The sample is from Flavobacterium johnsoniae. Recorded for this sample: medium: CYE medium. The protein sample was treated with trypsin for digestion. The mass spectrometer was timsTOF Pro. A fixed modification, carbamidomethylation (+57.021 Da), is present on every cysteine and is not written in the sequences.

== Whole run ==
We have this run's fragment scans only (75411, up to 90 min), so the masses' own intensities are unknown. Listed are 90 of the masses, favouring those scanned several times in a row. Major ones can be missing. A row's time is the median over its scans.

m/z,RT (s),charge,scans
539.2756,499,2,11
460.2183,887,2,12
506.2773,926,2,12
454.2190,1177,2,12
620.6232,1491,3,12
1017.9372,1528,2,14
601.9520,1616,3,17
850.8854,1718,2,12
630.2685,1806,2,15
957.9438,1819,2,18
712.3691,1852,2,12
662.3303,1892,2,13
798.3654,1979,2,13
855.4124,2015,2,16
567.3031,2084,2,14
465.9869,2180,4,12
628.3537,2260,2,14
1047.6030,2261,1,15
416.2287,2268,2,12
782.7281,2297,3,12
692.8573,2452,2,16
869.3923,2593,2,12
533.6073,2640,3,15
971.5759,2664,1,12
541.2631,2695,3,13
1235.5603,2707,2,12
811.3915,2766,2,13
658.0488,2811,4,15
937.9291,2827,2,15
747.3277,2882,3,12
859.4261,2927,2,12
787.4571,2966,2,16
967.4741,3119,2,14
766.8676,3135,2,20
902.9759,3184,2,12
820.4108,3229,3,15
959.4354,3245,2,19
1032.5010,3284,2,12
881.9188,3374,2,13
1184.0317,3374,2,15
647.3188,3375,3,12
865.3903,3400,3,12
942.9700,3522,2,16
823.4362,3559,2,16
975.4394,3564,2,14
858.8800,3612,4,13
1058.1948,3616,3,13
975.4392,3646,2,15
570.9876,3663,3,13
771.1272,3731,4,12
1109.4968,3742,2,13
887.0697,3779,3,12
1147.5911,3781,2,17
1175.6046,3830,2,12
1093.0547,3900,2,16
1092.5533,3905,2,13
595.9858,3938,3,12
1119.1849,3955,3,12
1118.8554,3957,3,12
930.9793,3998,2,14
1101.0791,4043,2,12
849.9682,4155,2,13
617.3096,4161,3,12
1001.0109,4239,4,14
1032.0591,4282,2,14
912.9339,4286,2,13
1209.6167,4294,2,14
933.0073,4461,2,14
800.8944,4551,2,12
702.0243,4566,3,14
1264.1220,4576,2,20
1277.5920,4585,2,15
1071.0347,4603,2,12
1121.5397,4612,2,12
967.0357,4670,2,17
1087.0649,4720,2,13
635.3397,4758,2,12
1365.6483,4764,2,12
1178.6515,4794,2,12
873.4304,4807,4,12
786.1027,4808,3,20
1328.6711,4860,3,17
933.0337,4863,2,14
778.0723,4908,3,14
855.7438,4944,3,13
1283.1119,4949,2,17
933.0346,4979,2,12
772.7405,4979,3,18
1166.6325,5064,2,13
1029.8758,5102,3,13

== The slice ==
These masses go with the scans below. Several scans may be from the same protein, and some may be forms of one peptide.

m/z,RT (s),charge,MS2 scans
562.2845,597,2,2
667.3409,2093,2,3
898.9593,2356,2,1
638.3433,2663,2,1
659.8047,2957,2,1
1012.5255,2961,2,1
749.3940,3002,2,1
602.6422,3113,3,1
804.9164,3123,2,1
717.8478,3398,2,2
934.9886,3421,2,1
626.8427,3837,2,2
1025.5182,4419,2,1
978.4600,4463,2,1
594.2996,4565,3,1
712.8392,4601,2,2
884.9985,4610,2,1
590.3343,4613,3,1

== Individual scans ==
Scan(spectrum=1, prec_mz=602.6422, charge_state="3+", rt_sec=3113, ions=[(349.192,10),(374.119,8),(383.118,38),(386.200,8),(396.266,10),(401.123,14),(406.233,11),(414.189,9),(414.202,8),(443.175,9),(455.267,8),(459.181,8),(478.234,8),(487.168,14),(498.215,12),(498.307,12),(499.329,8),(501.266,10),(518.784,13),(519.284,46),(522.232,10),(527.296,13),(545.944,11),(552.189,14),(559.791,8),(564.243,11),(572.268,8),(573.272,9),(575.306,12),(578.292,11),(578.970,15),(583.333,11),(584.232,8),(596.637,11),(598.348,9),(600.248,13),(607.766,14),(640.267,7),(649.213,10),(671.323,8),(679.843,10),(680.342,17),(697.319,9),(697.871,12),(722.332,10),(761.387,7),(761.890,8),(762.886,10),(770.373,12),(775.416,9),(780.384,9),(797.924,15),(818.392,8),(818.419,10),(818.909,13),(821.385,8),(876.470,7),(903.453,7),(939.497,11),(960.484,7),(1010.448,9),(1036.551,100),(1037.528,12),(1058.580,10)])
Best match: AVNEENIPEINSIAHR
Assignment confidence: fairly high
Alternatives: none
Identified fragments: 349.19 = y6²⁺; 414.20 = b4; 518.78 = y9²⁺; 545.94 = y14³⁺; 578.97 = y15³⁺; 583.33 = y5; 596.64 = p-H2O³⁺; 640.27 = b6-NH3; 680.34 = y6-NH3; 761.39 = y13²⁺; 761.89 = y13²⁺ M+1; 770.37 = b7; 818.42 = y14²⁺; 939.50 = y8; 1036.55 = y9

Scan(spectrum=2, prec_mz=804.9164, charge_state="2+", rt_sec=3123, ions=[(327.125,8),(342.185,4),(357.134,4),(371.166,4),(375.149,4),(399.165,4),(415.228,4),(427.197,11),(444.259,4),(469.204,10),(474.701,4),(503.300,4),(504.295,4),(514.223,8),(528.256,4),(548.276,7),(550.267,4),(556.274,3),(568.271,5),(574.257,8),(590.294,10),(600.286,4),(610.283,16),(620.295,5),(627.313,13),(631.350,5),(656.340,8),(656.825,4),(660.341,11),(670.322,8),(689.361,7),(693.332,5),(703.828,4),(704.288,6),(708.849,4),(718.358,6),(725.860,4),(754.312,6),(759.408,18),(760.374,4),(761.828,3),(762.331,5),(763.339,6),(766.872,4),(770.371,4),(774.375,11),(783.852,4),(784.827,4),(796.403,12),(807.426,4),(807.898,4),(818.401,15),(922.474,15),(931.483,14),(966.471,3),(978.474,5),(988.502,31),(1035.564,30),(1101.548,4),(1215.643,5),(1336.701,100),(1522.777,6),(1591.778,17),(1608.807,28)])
Best match: GTNPGFLYQQNTIR
Assignment confidence: fairly high
Alternatives: none
Identified fragments: 371.17 = QQN internal; 427.20 = b5; 503.30 = y4; 574.26 = b6; 631.35 = y5; 660.34 = y11-NH3²⁺; 670.32 = b7-NH3; 759.41 = y6; 796.40 = p-NH3²⁺; 922.47 = y7; 978.47 = b9; 1035.56 = y8; 1336.70 = y11; 1608.81 = p

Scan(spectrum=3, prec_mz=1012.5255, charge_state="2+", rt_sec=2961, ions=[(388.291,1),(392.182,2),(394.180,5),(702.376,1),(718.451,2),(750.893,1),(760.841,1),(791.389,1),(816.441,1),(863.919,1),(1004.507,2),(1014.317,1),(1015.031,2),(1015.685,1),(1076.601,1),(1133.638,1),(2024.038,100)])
Best match: MVYIDPATGQETGSSVIKK
Assignment confidence: fairly high
Alternatives: none
Identified fragments: 388.29 = y3; 394.18 = b3; 718.45 = y7; 750.89 = y15-NH3²⁺; 1076.60 = y10; 1133.64 = y11; 2024.04 = p

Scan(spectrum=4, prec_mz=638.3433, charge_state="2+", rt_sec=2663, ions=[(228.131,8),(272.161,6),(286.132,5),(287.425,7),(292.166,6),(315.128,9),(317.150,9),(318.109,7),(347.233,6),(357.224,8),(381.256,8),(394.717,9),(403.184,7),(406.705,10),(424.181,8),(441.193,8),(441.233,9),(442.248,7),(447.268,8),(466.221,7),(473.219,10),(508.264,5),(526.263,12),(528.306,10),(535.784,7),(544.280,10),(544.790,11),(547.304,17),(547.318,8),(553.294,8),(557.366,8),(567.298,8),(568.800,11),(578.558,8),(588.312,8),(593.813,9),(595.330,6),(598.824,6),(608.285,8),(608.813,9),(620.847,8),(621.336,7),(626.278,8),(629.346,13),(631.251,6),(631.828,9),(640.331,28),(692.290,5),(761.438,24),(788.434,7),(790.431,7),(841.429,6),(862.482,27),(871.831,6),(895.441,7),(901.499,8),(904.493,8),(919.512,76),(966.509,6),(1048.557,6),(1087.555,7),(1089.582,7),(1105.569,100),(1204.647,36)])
Best match: AVGEGTTLEALSK
Assignment confidence: high
Alternatives: none
Identified fragments: 228.13 = b3; 272.16 = ALS internal; 347.23 = y3; 544.28 = y11-H2O²⁺; 547.30 = y5; 553.29 = y11²⁺; 593.81 = y12-H2O²⁺; 629.35 = p-H2O²⁺; 761.44 = y7; 862.48 = y8; 901.50 = y9-H2O; 919.51 = y9; 1048.56 = y10; 1087.56 = y11-H2O; 1105.57 = y11; 1204.65 = y12

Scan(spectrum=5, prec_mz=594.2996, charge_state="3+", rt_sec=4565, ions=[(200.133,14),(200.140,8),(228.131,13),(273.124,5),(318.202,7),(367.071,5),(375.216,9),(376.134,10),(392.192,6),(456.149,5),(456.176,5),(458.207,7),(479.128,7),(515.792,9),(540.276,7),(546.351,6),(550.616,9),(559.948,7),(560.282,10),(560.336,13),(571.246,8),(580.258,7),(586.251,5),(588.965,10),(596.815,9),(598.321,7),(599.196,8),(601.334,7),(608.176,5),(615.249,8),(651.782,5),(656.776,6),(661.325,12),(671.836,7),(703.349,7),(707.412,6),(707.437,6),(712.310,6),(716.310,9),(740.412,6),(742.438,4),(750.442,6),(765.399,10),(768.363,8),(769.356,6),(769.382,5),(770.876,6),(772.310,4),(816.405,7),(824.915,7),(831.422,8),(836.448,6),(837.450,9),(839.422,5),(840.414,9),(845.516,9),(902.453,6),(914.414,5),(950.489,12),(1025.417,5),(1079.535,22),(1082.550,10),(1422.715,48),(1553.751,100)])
Best match: NIMTELENEFGKEVK
Assignment confidence: high
Alternatives: none
Identified fragments: 200.14 = a2; 228.13 = b2; 375.22 = y3; 540.28 = y9²⁺; 560.34 = y5; 571.25 = b5-H2O; 596.82 = y10²⁺; 661.33 = y11²⁺; 703.35 = y12-NH3²⁺; 707.41 = y6; 768.36 = b13²⁺; 824.92 = y14-H2O²⁺; 836.45 = y7; 950.49 = y8; 1079.54 = y9; 1422.72 = y12; 1553.75 = y13

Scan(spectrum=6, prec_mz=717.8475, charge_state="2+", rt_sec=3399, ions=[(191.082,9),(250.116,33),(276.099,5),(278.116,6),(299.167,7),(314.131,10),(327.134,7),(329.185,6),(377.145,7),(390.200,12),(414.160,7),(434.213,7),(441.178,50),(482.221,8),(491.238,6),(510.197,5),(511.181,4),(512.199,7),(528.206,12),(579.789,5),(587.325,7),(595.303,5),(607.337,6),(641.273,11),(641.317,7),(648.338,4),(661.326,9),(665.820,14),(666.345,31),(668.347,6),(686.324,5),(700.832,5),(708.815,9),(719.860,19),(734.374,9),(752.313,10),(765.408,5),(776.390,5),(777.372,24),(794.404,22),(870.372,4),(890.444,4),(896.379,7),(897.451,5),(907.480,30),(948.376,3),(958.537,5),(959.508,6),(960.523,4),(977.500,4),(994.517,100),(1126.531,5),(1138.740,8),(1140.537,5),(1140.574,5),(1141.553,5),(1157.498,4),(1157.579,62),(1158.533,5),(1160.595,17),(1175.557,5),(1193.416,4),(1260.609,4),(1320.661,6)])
Best match: NYYSLQYLENK
Assignment confidence: high
Alternatives: none
Identified fragments: 250.12 = a2; 278.12 = b2; 327.13 = YY internal; 390.20 = y3; 441.18 = b3; 510.20 = b4-H2O; 511.18 = b4-NH3; 528.21 = b4; 648.34 = y5-H2O; 666.35 = y5; 752.31 = b6-NH3; 776.39 = y6-H2O; 777.37 = y6-NH3; 794.40 = y6; 890.44 = y7-NH3; 907.48 = y7; 977.50 = y8-NH3; 994.52 = y8; 1140.57 = y9-NH3; 1157.50 = b9-NH3; 1157.58 = y9; 1320.66 = y10

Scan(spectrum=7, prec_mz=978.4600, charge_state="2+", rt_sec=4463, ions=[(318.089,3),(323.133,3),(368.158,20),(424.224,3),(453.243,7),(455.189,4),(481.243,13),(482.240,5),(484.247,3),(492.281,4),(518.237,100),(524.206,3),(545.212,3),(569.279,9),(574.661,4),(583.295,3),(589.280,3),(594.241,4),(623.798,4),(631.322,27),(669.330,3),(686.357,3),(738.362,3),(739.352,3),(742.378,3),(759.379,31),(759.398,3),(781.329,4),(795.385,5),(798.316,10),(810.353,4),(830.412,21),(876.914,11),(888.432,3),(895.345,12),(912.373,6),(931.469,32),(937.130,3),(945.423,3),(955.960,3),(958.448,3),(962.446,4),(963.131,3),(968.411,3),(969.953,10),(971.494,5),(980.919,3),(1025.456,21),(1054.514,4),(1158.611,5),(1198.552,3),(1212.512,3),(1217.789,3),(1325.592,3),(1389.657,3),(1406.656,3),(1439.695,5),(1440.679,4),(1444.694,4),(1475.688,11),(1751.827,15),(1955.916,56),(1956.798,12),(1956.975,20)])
Best match: GFYISDDNITAQLPDMR
Assignment confidence: high
Alternatives: none
Identified fragments: 368.16 = b3; 424.22 = FYI internal; 481.24 = b4; 518.24 = y4; 631.32 = y5; 759.38 = y6; 798.32 = b7; 830.41 = y7; 895.35 = b8-NH3; 912.37 = b8; 931.47 = y8; 969.95 = p-NH3²⁺; 1025.46 = b9; 1158.61 = y10; 1325.59 = b12; 1475.69 = y13; 1751.83 = y15; 1955.92 = p

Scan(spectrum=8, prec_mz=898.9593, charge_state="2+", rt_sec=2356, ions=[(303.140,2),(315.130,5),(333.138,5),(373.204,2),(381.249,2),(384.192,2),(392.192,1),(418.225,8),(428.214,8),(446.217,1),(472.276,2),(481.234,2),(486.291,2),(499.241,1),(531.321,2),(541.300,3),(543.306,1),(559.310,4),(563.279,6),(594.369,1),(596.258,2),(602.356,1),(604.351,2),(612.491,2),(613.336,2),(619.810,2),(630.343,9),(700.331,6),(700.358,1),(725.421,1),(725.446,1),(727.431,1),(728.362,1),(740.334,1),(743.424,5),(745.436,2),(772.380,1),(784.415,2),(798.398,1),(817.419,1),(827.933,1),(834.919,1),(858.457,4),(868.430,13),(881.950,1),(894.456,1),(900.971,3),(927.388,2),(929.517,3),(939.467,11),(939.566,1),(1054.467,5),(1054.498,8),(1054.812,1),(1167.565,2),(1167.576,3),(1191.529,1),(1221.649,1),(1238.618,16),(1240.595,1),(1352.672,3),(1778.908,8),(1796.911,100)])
Best match: SGSTIIALDAPAHGQSSGK
Assignment confidence: high
Alternatives: none
Identified fragments: 315.13 = b4-H2O; 333.14 = b4; 428.21 = b5-H2O; 446.22 = b5; 541.30 = b6-H2O; 559.31 = b6; 563.28 = y6; 619.81 = y13²⁺; 630.34 = b7; 700.33 = y7; 725.42 = b8-H2O; 743.42 = b8; 858.46 = b9; 868.43 = y9; 939.47 = y10; 1054.50 = y11; 1167.58 = y12; 1238.62 = y13; 1796.91 = p

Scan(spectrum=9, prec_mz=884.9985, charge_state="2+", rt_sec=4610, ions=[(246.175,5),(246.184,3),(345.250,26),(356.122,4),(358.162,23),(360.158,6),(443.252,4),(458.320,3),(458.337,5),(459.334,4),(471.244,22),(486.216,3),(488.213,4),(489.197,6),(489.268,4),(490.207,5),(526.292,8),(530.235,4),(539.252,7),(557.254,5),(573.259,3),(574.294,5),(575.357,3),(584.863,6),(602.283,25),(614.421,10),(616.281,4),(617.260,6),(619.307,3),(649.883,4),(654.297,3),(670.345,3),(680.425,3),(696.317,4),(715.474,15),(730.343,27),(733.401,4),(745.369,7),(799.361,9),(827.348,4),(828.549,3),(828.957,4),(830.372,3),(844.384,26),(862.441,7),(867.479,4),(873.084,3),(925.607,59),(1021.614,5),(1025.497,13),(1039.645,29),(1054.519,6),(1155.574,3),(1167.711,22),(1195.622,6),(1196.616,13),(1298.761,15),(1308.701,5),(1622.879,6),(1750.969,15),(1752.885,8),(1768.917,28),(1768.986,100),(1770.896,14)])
Best match: IEDLMQNPITGVIVVK
Assignment confidence: high
Alternatives: none
Identified fragments: 246.18 = y2; 345.25 = y3; 358.16 = b3; 360.16 = DLM internal; 443.25 = a4; 458.34 = y4; 471.24 = b4; 489.20 = EDLM internal; 574.29 = a5; 575.36 = y11-H2O²⁺; 602.28 = b5; 614.42 = y6; 649.88 = y12²⁺; 715.47 = y7; 730.34 = b6; 827.35 = b7-NH3; 828.55 = y8; 844.38 = b7; 925.61 = y9; 1039.65 = y10; 1054.52 = b9; 1155.57 = b10; 1167.71 = y11; 1298.76 = y12; 1622.88 = b15; 1768.99 = p

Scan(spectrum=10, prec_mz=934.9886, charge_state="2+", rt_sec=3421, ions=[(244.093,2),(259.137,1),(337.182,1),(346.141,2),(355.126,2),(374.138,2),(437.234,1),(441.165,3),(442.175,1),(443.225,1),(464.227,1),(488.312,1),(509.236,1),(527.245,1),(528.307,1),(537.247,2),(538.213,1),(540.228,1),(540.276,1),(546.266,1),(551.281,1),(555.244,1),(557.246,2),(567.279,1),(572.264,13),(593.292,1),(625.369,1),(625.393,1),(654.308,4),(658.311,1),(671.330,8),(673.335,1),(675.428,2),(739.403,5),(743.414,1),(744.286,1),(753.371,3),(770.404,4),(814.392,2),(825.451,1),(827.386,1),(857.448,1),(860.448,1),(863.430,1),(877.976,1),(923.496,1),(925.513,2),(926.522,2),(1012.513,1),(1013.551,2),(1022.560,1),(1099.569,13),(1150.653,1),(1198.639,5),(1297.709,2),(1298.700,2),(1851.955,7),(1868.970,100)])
Best match: NETNIVVSSSVNHLVEK
Assignment confidence: high
Alternatives: none
Identified fragments: 244.09 = b2; 441.17 = b4-H2O; 488.31 = y4; 555.24 = b5-NH3; 572.26 = b5; 625.37 = y5; 654.31 = b6-NH3; 671.33 = b6; 739.40 = y6; 753.37 = b7-NH3; 770.40 = b7; 857.45 = b8; 877.98 = y16²⁺; 925.51 = y8; 926.52 = y8 M+1; 1099.57 = y10; 1198.64 = y11; 1297.71 = y12; 1868.97 = p

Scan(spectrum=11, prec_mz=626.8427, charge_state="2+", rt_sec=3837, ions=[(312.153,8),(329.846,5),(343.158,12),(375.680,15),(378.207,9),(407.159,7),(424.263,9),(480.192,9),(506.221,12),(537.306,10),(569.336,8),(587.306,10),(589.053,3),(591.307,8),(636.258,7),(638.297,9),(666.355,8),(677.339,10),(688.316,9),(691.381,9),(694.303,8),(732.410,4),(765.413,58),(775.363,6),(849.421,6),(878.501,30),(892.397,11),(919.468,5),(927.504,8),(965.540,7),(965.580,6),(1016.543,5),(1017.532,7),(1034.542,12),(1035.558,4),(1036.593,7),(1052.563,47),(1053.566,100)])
Best match: TVSSIVENYIK
Assignment confidence: high
Alternatives: none
Identified fragments: 407.16 = ENY internal; 537.31 = y4; 569.34 = b6-H2O; 666.36 = y5; 765.41 = y6; 878.50 = y7; 965.54 = y8; 1034.54 = y9-H2O; 1052.56 = y9

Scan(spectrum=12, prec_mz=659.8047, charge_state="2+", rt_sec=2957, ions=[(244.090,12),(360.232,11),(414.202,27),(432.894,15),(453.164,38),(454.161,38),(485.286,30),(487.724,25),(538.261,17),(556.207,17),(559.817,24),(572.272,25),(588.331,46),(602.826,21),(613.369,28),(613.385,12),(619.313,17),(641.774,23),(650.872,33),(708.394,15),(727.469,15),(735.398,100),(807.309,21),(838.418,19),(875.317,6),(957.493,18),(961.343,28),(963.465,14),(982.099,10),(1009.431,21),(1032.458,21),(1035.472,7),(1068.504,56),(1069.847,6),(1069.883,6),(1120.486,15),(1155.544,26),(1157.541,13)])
Best match: YSSDMFVENVK
Assignment confidence: high
Alternatives: none
Identified fragments: 453.16 = b4; 588.33 = y5; 735.40 = y6; 963.47 = y8-H2O; 1068.50 = y9; 1155.54 = y10

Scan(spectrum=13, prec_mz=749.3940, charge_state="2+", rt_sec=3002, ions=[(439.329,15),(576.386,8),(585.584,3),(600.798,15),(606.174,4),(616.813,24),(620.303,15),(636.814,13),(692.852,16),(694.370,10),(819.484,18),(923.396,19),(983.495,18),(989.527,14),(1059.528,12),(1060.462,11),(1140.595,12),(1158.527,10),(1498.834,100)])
Best match: ILLVHGWESNSSR
Assignment confidence: fairly high
Alternatives: none
Identified fragments: 439.33 = b4; 576.39 = b5; 692.85 = y12²⁺; 819.48 = b7; 1158.53 = y10

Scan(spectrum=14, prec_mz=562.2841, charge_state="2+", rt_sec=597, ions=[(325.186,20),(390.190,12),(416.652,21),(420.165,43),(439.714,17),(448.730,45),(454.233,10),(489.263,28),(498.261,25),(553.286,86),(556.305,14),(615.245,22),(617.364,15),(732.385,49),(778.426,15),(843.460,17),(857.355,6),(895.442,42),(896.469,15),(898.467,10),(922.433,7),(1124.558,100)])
Best match: EVYDKVNEK
Assignment confidence: high
Alternatives: none
Identified fragments: 439.71 = y7-NH3²⁺; 489.26 = y4; 553.29 = p-H2O²⁺; 617.36 = y5; 732.39 = y6; 895.44 = y7

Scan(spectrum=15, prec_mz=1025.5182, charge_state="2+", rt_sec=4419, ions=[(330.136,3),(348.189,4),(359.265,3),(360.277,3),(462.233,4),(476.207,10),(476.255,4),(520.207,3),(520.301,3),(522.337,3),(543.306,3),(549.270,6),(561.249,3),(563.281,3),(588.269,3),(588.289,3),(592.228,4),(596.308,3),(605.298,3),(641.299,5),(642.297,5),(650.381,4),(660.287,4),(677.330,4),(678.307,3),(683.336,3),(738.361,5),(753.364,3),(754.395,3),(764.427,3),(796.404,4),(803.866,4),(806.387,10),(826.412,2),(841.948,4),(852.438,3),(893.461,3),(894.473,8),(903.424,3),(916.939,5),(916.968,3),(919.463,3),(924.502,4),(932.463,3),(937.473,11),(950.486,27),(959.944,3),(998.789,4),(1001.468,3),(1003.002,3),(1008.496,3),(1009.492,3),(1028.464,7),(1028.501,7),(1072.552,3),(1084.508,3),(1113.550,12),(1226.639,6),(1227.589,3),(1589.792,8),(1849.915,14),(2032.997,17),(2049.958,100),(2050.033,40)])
Best match: TVFNSQFLYGENQYLVK
Assignment confidence: high
Alternatives: none
Identified fragments: 348.19 = b3; 359.27 = y3; 462.23 = b4; 522.34 = y4; 549.27 = b5; 650.38 = y5; 660.29 = b6-NH3; 677.33 = b6; 764.43 = y6; 806.39 = b7-H2O; 893.46 = y7; 916.94 = y15-NH3²⁺; 919.46 = b8-H2O; 937.47 = b8; 950.49 = y8; 1113.55 = y9; 1226.64 = y10; 1849.92 = y15

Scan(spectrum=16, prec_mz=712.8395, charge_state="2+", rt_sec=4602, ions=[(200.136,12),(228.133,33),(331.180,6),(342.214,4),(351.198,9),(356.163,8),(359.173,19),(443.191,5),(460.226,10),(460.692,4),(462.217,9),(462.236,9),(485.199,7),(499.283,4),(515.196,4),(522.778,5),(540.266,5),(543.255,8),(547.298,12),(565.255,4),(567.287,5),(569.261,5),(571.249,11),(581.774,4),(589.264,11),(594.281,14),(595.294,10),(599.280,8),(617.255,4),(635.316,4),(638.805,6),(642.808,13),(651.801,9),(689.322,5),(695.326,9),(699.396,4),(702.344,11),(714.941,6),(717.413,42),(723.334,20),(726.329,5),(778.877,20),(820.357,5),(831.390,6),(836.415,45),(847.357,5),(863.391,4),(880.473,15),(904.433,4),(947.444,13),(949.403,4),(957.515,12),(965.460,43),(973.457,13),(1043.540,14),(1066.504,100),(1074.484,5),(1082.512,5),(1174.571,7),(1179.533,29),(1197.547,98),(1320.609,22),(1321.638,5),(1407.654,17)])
Compared with scan 5, the neutral mass is about 356.21 Da lighter. Shared peaks include that scan's b2. Moved by the same mass: that scan's y6 to 351.20 (y3 here), y8 to 594.28 (y5 here), y9 to 723.33 (y6 here), y12 to 1066.50 (y9 here), y13 to 1197.55 (y10 here).
Best match: NIMTELENEFGK
Assignment confidence: high
Alternatives: none
Identified fragments: 200.14 = a2; 228.13 = b2; 331.18 = a3; 351.20 = y3; 359.17 = b3; 443.19 = b4-NH3; 460.23 = b4; 462.24 = y4-H2O; 571.25 = b5-H2O; 589.26 = b5; 594.28 = y5; 599.28 = y10²⁺; 702.34 = b6; 723.33 = y6; 831.39 = b7; 836.42 = y7; 947.44 = y8-H2O; 965.46 = y8; 1066.50 = y9; 1074.48 = b9; 1179.53 = y10-H2O; 1197.55 = y10

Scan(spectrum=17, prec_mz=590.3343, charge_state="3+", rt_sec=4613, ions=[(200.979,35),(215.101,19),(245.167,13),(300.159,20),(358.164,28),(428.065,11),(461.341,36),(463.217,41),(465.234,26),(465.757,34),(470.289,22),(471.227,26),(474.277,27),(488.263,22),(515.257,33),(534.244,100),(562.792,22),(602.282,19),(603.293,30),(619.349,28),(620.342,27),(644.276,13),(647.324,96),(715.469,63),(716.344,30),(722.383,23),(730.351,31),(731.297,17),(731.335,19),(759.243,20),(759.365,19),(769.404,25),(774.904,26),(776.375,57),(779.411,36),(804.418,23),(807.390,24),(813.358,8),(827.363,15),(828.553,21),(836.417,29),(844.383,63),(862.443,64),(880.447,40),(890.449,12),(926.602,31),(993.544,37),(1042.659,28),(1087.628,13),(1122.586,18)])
Same neutral mass as scan 9, at another charge and at about the same time. The peaks in common include scan 9's b3, b5, b6, b7, y7 and y8.
Best match: IEDLMQNPITGVIVVK
Assignment confidence: fairly high
Alternatives: none
Identified fragments: 358.16 = b3; 602.28 = b5; 715.47 = y7; 730.35 = b6; 827.36 = b7-NH3; 828.55 = y8; 844.38 = b7

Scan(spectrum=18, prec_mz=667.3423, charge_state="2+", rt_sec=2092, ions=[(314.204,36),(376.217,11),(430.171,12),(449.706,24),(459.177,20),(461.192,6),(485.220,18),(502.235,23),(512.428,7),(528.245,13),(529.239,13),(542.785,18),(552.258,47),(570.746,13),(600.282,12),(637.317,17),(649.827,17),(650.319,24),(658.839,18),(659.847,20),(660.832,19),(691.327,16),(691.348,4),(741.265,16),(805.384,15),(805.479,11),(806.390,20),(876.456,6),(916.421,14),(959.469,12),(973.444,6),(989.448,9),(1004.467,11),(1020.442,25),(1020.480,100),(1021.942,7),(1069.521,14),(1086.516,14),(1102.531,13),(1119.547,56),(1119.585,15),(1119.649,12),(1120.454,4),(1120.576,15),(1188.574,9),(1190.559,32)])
Best match: TLVSQNEWQTK
Assignment confidence: high
Alternatives: none
Identified fragments: 314.20 = b3; 376.22 = y3; 430.17 = NEW internal; 502.24 = y8-NH3²⁺; 658.84 = p-NH3²⁺; 691.35 = y5; 805.38 = y6; 916.42 = y7-NH3; 1020.48 = y8; 1086.52 = b9; 1102.53 = y9-NH3; 1119.55 = y9

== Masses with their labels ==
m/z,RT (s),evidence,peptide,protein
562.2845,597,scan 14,EVYDKVNEK,DUF4421 domain-containing protein (A0A1M5RFH8)
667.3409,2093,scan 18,TLVSQNEWQTK,DUF4421 domain-containing protein (A0A1M5RFH8)
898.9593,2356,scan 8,SGSTIIALDAPAHGQSSGK,Hydrolase or acyltransferase (Alpha/beta hydrolase superfamily)-like protein (A5FNF1)
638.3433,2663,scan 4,AVGEGTTLEALSK,Pyrrolo-quinoline quinone repeat domain-containing protein (A5FNF3)
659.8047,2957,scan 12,YSSDMFVENVK,Candidate alpha-glycosyltransferase Glycosyltransferase family 4 (A5FN35)
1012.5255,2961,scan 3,MVYIDPATGQETGSSVIKK,Pyrrolo-quinoline quinone repeat domain-containing protein (A5FNF3)
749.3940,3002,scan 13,ILLVHGWESNSSR,Hydrolase or acyltransferase (Alpha/beta hydrolase superfamily)-like protein (A5FNF1)
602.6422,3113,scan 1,AVNEENIPEINSIAHR,histidine kinase (A5FM98)
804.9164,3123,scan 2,GTNPGFLYQQNTIR,non-reducing end alpha-L-arabinofuranosidase (A5FKX4)
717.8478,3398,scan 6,NYYSLQYLENK,Lipoprotein (A0A1M5P1G2)
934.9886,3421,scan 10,NETNIVVSSSVNHLVEK,Aspartate kinase (A0A1M5H7T5)
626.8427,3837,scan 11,TVSSIVENYIK,Aspartate kinase (A0A1M5H7T5)
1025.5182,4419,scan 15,TVFNSQFLYGENQYLVK,Pyrrolo-quinoline quinone repeat domain-containing protein (A5FNF3)
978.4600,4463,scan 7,GFYISDDNITAQLPDMR,DUF4421 domain-containing protein (A0A1M5RFH8)
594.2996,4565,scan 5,NIMTELENEFGKEVK,Aspartate kinase (A0A1M5H7T5)
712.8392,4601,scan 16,NIMTELENEFGK,Aspartate kinase (A0A1M5H7T5)
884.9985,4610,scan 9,IEDLMQNPITGVIVVK,Pyrrolo-quinoline quinone repeat domain-containing protein (A5FNF3)
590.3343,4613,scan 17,IEDLMQNPITGVIVVK,Pyrrolo-quinoline quinone repeat domain-containing protein (A5FNF3)

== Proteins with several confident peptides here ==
- Scans 3, 4, 9, 15 and 17: 4 peptides of Pyrrolo-quinoline quinone repeat domain-containing protein (Fjoh_0237, A5FNF3). These scans cover residues 33-48, 72-84, 134-150 and 516-534 of its 635 residues.
- Scans 5, 10, 11 and 16: 4 peptides of Aspartate kinase (SAMN05444388_101735, A0A1M5H7T5). These scans cover residues 3-13, 35-49 and 125-141 of its 218 residues.
- Scans 7, 14 and 18: 3 peptides of DUF4421 domain-containing protein (SAMN05444388_108129, A0A1M5RFH8). These scans cover residues 126-142, 162-172 and 301-309 of its 312 residues.
- Scans 8 and 13: 2 peptides of Hydrolase or acyltransferase (Alpha/beta hydrolase superfamily)-like protein (Fjoh_0235, A5FNF1). These scans cover residues 82-94 and 105-123 of its 287 residues.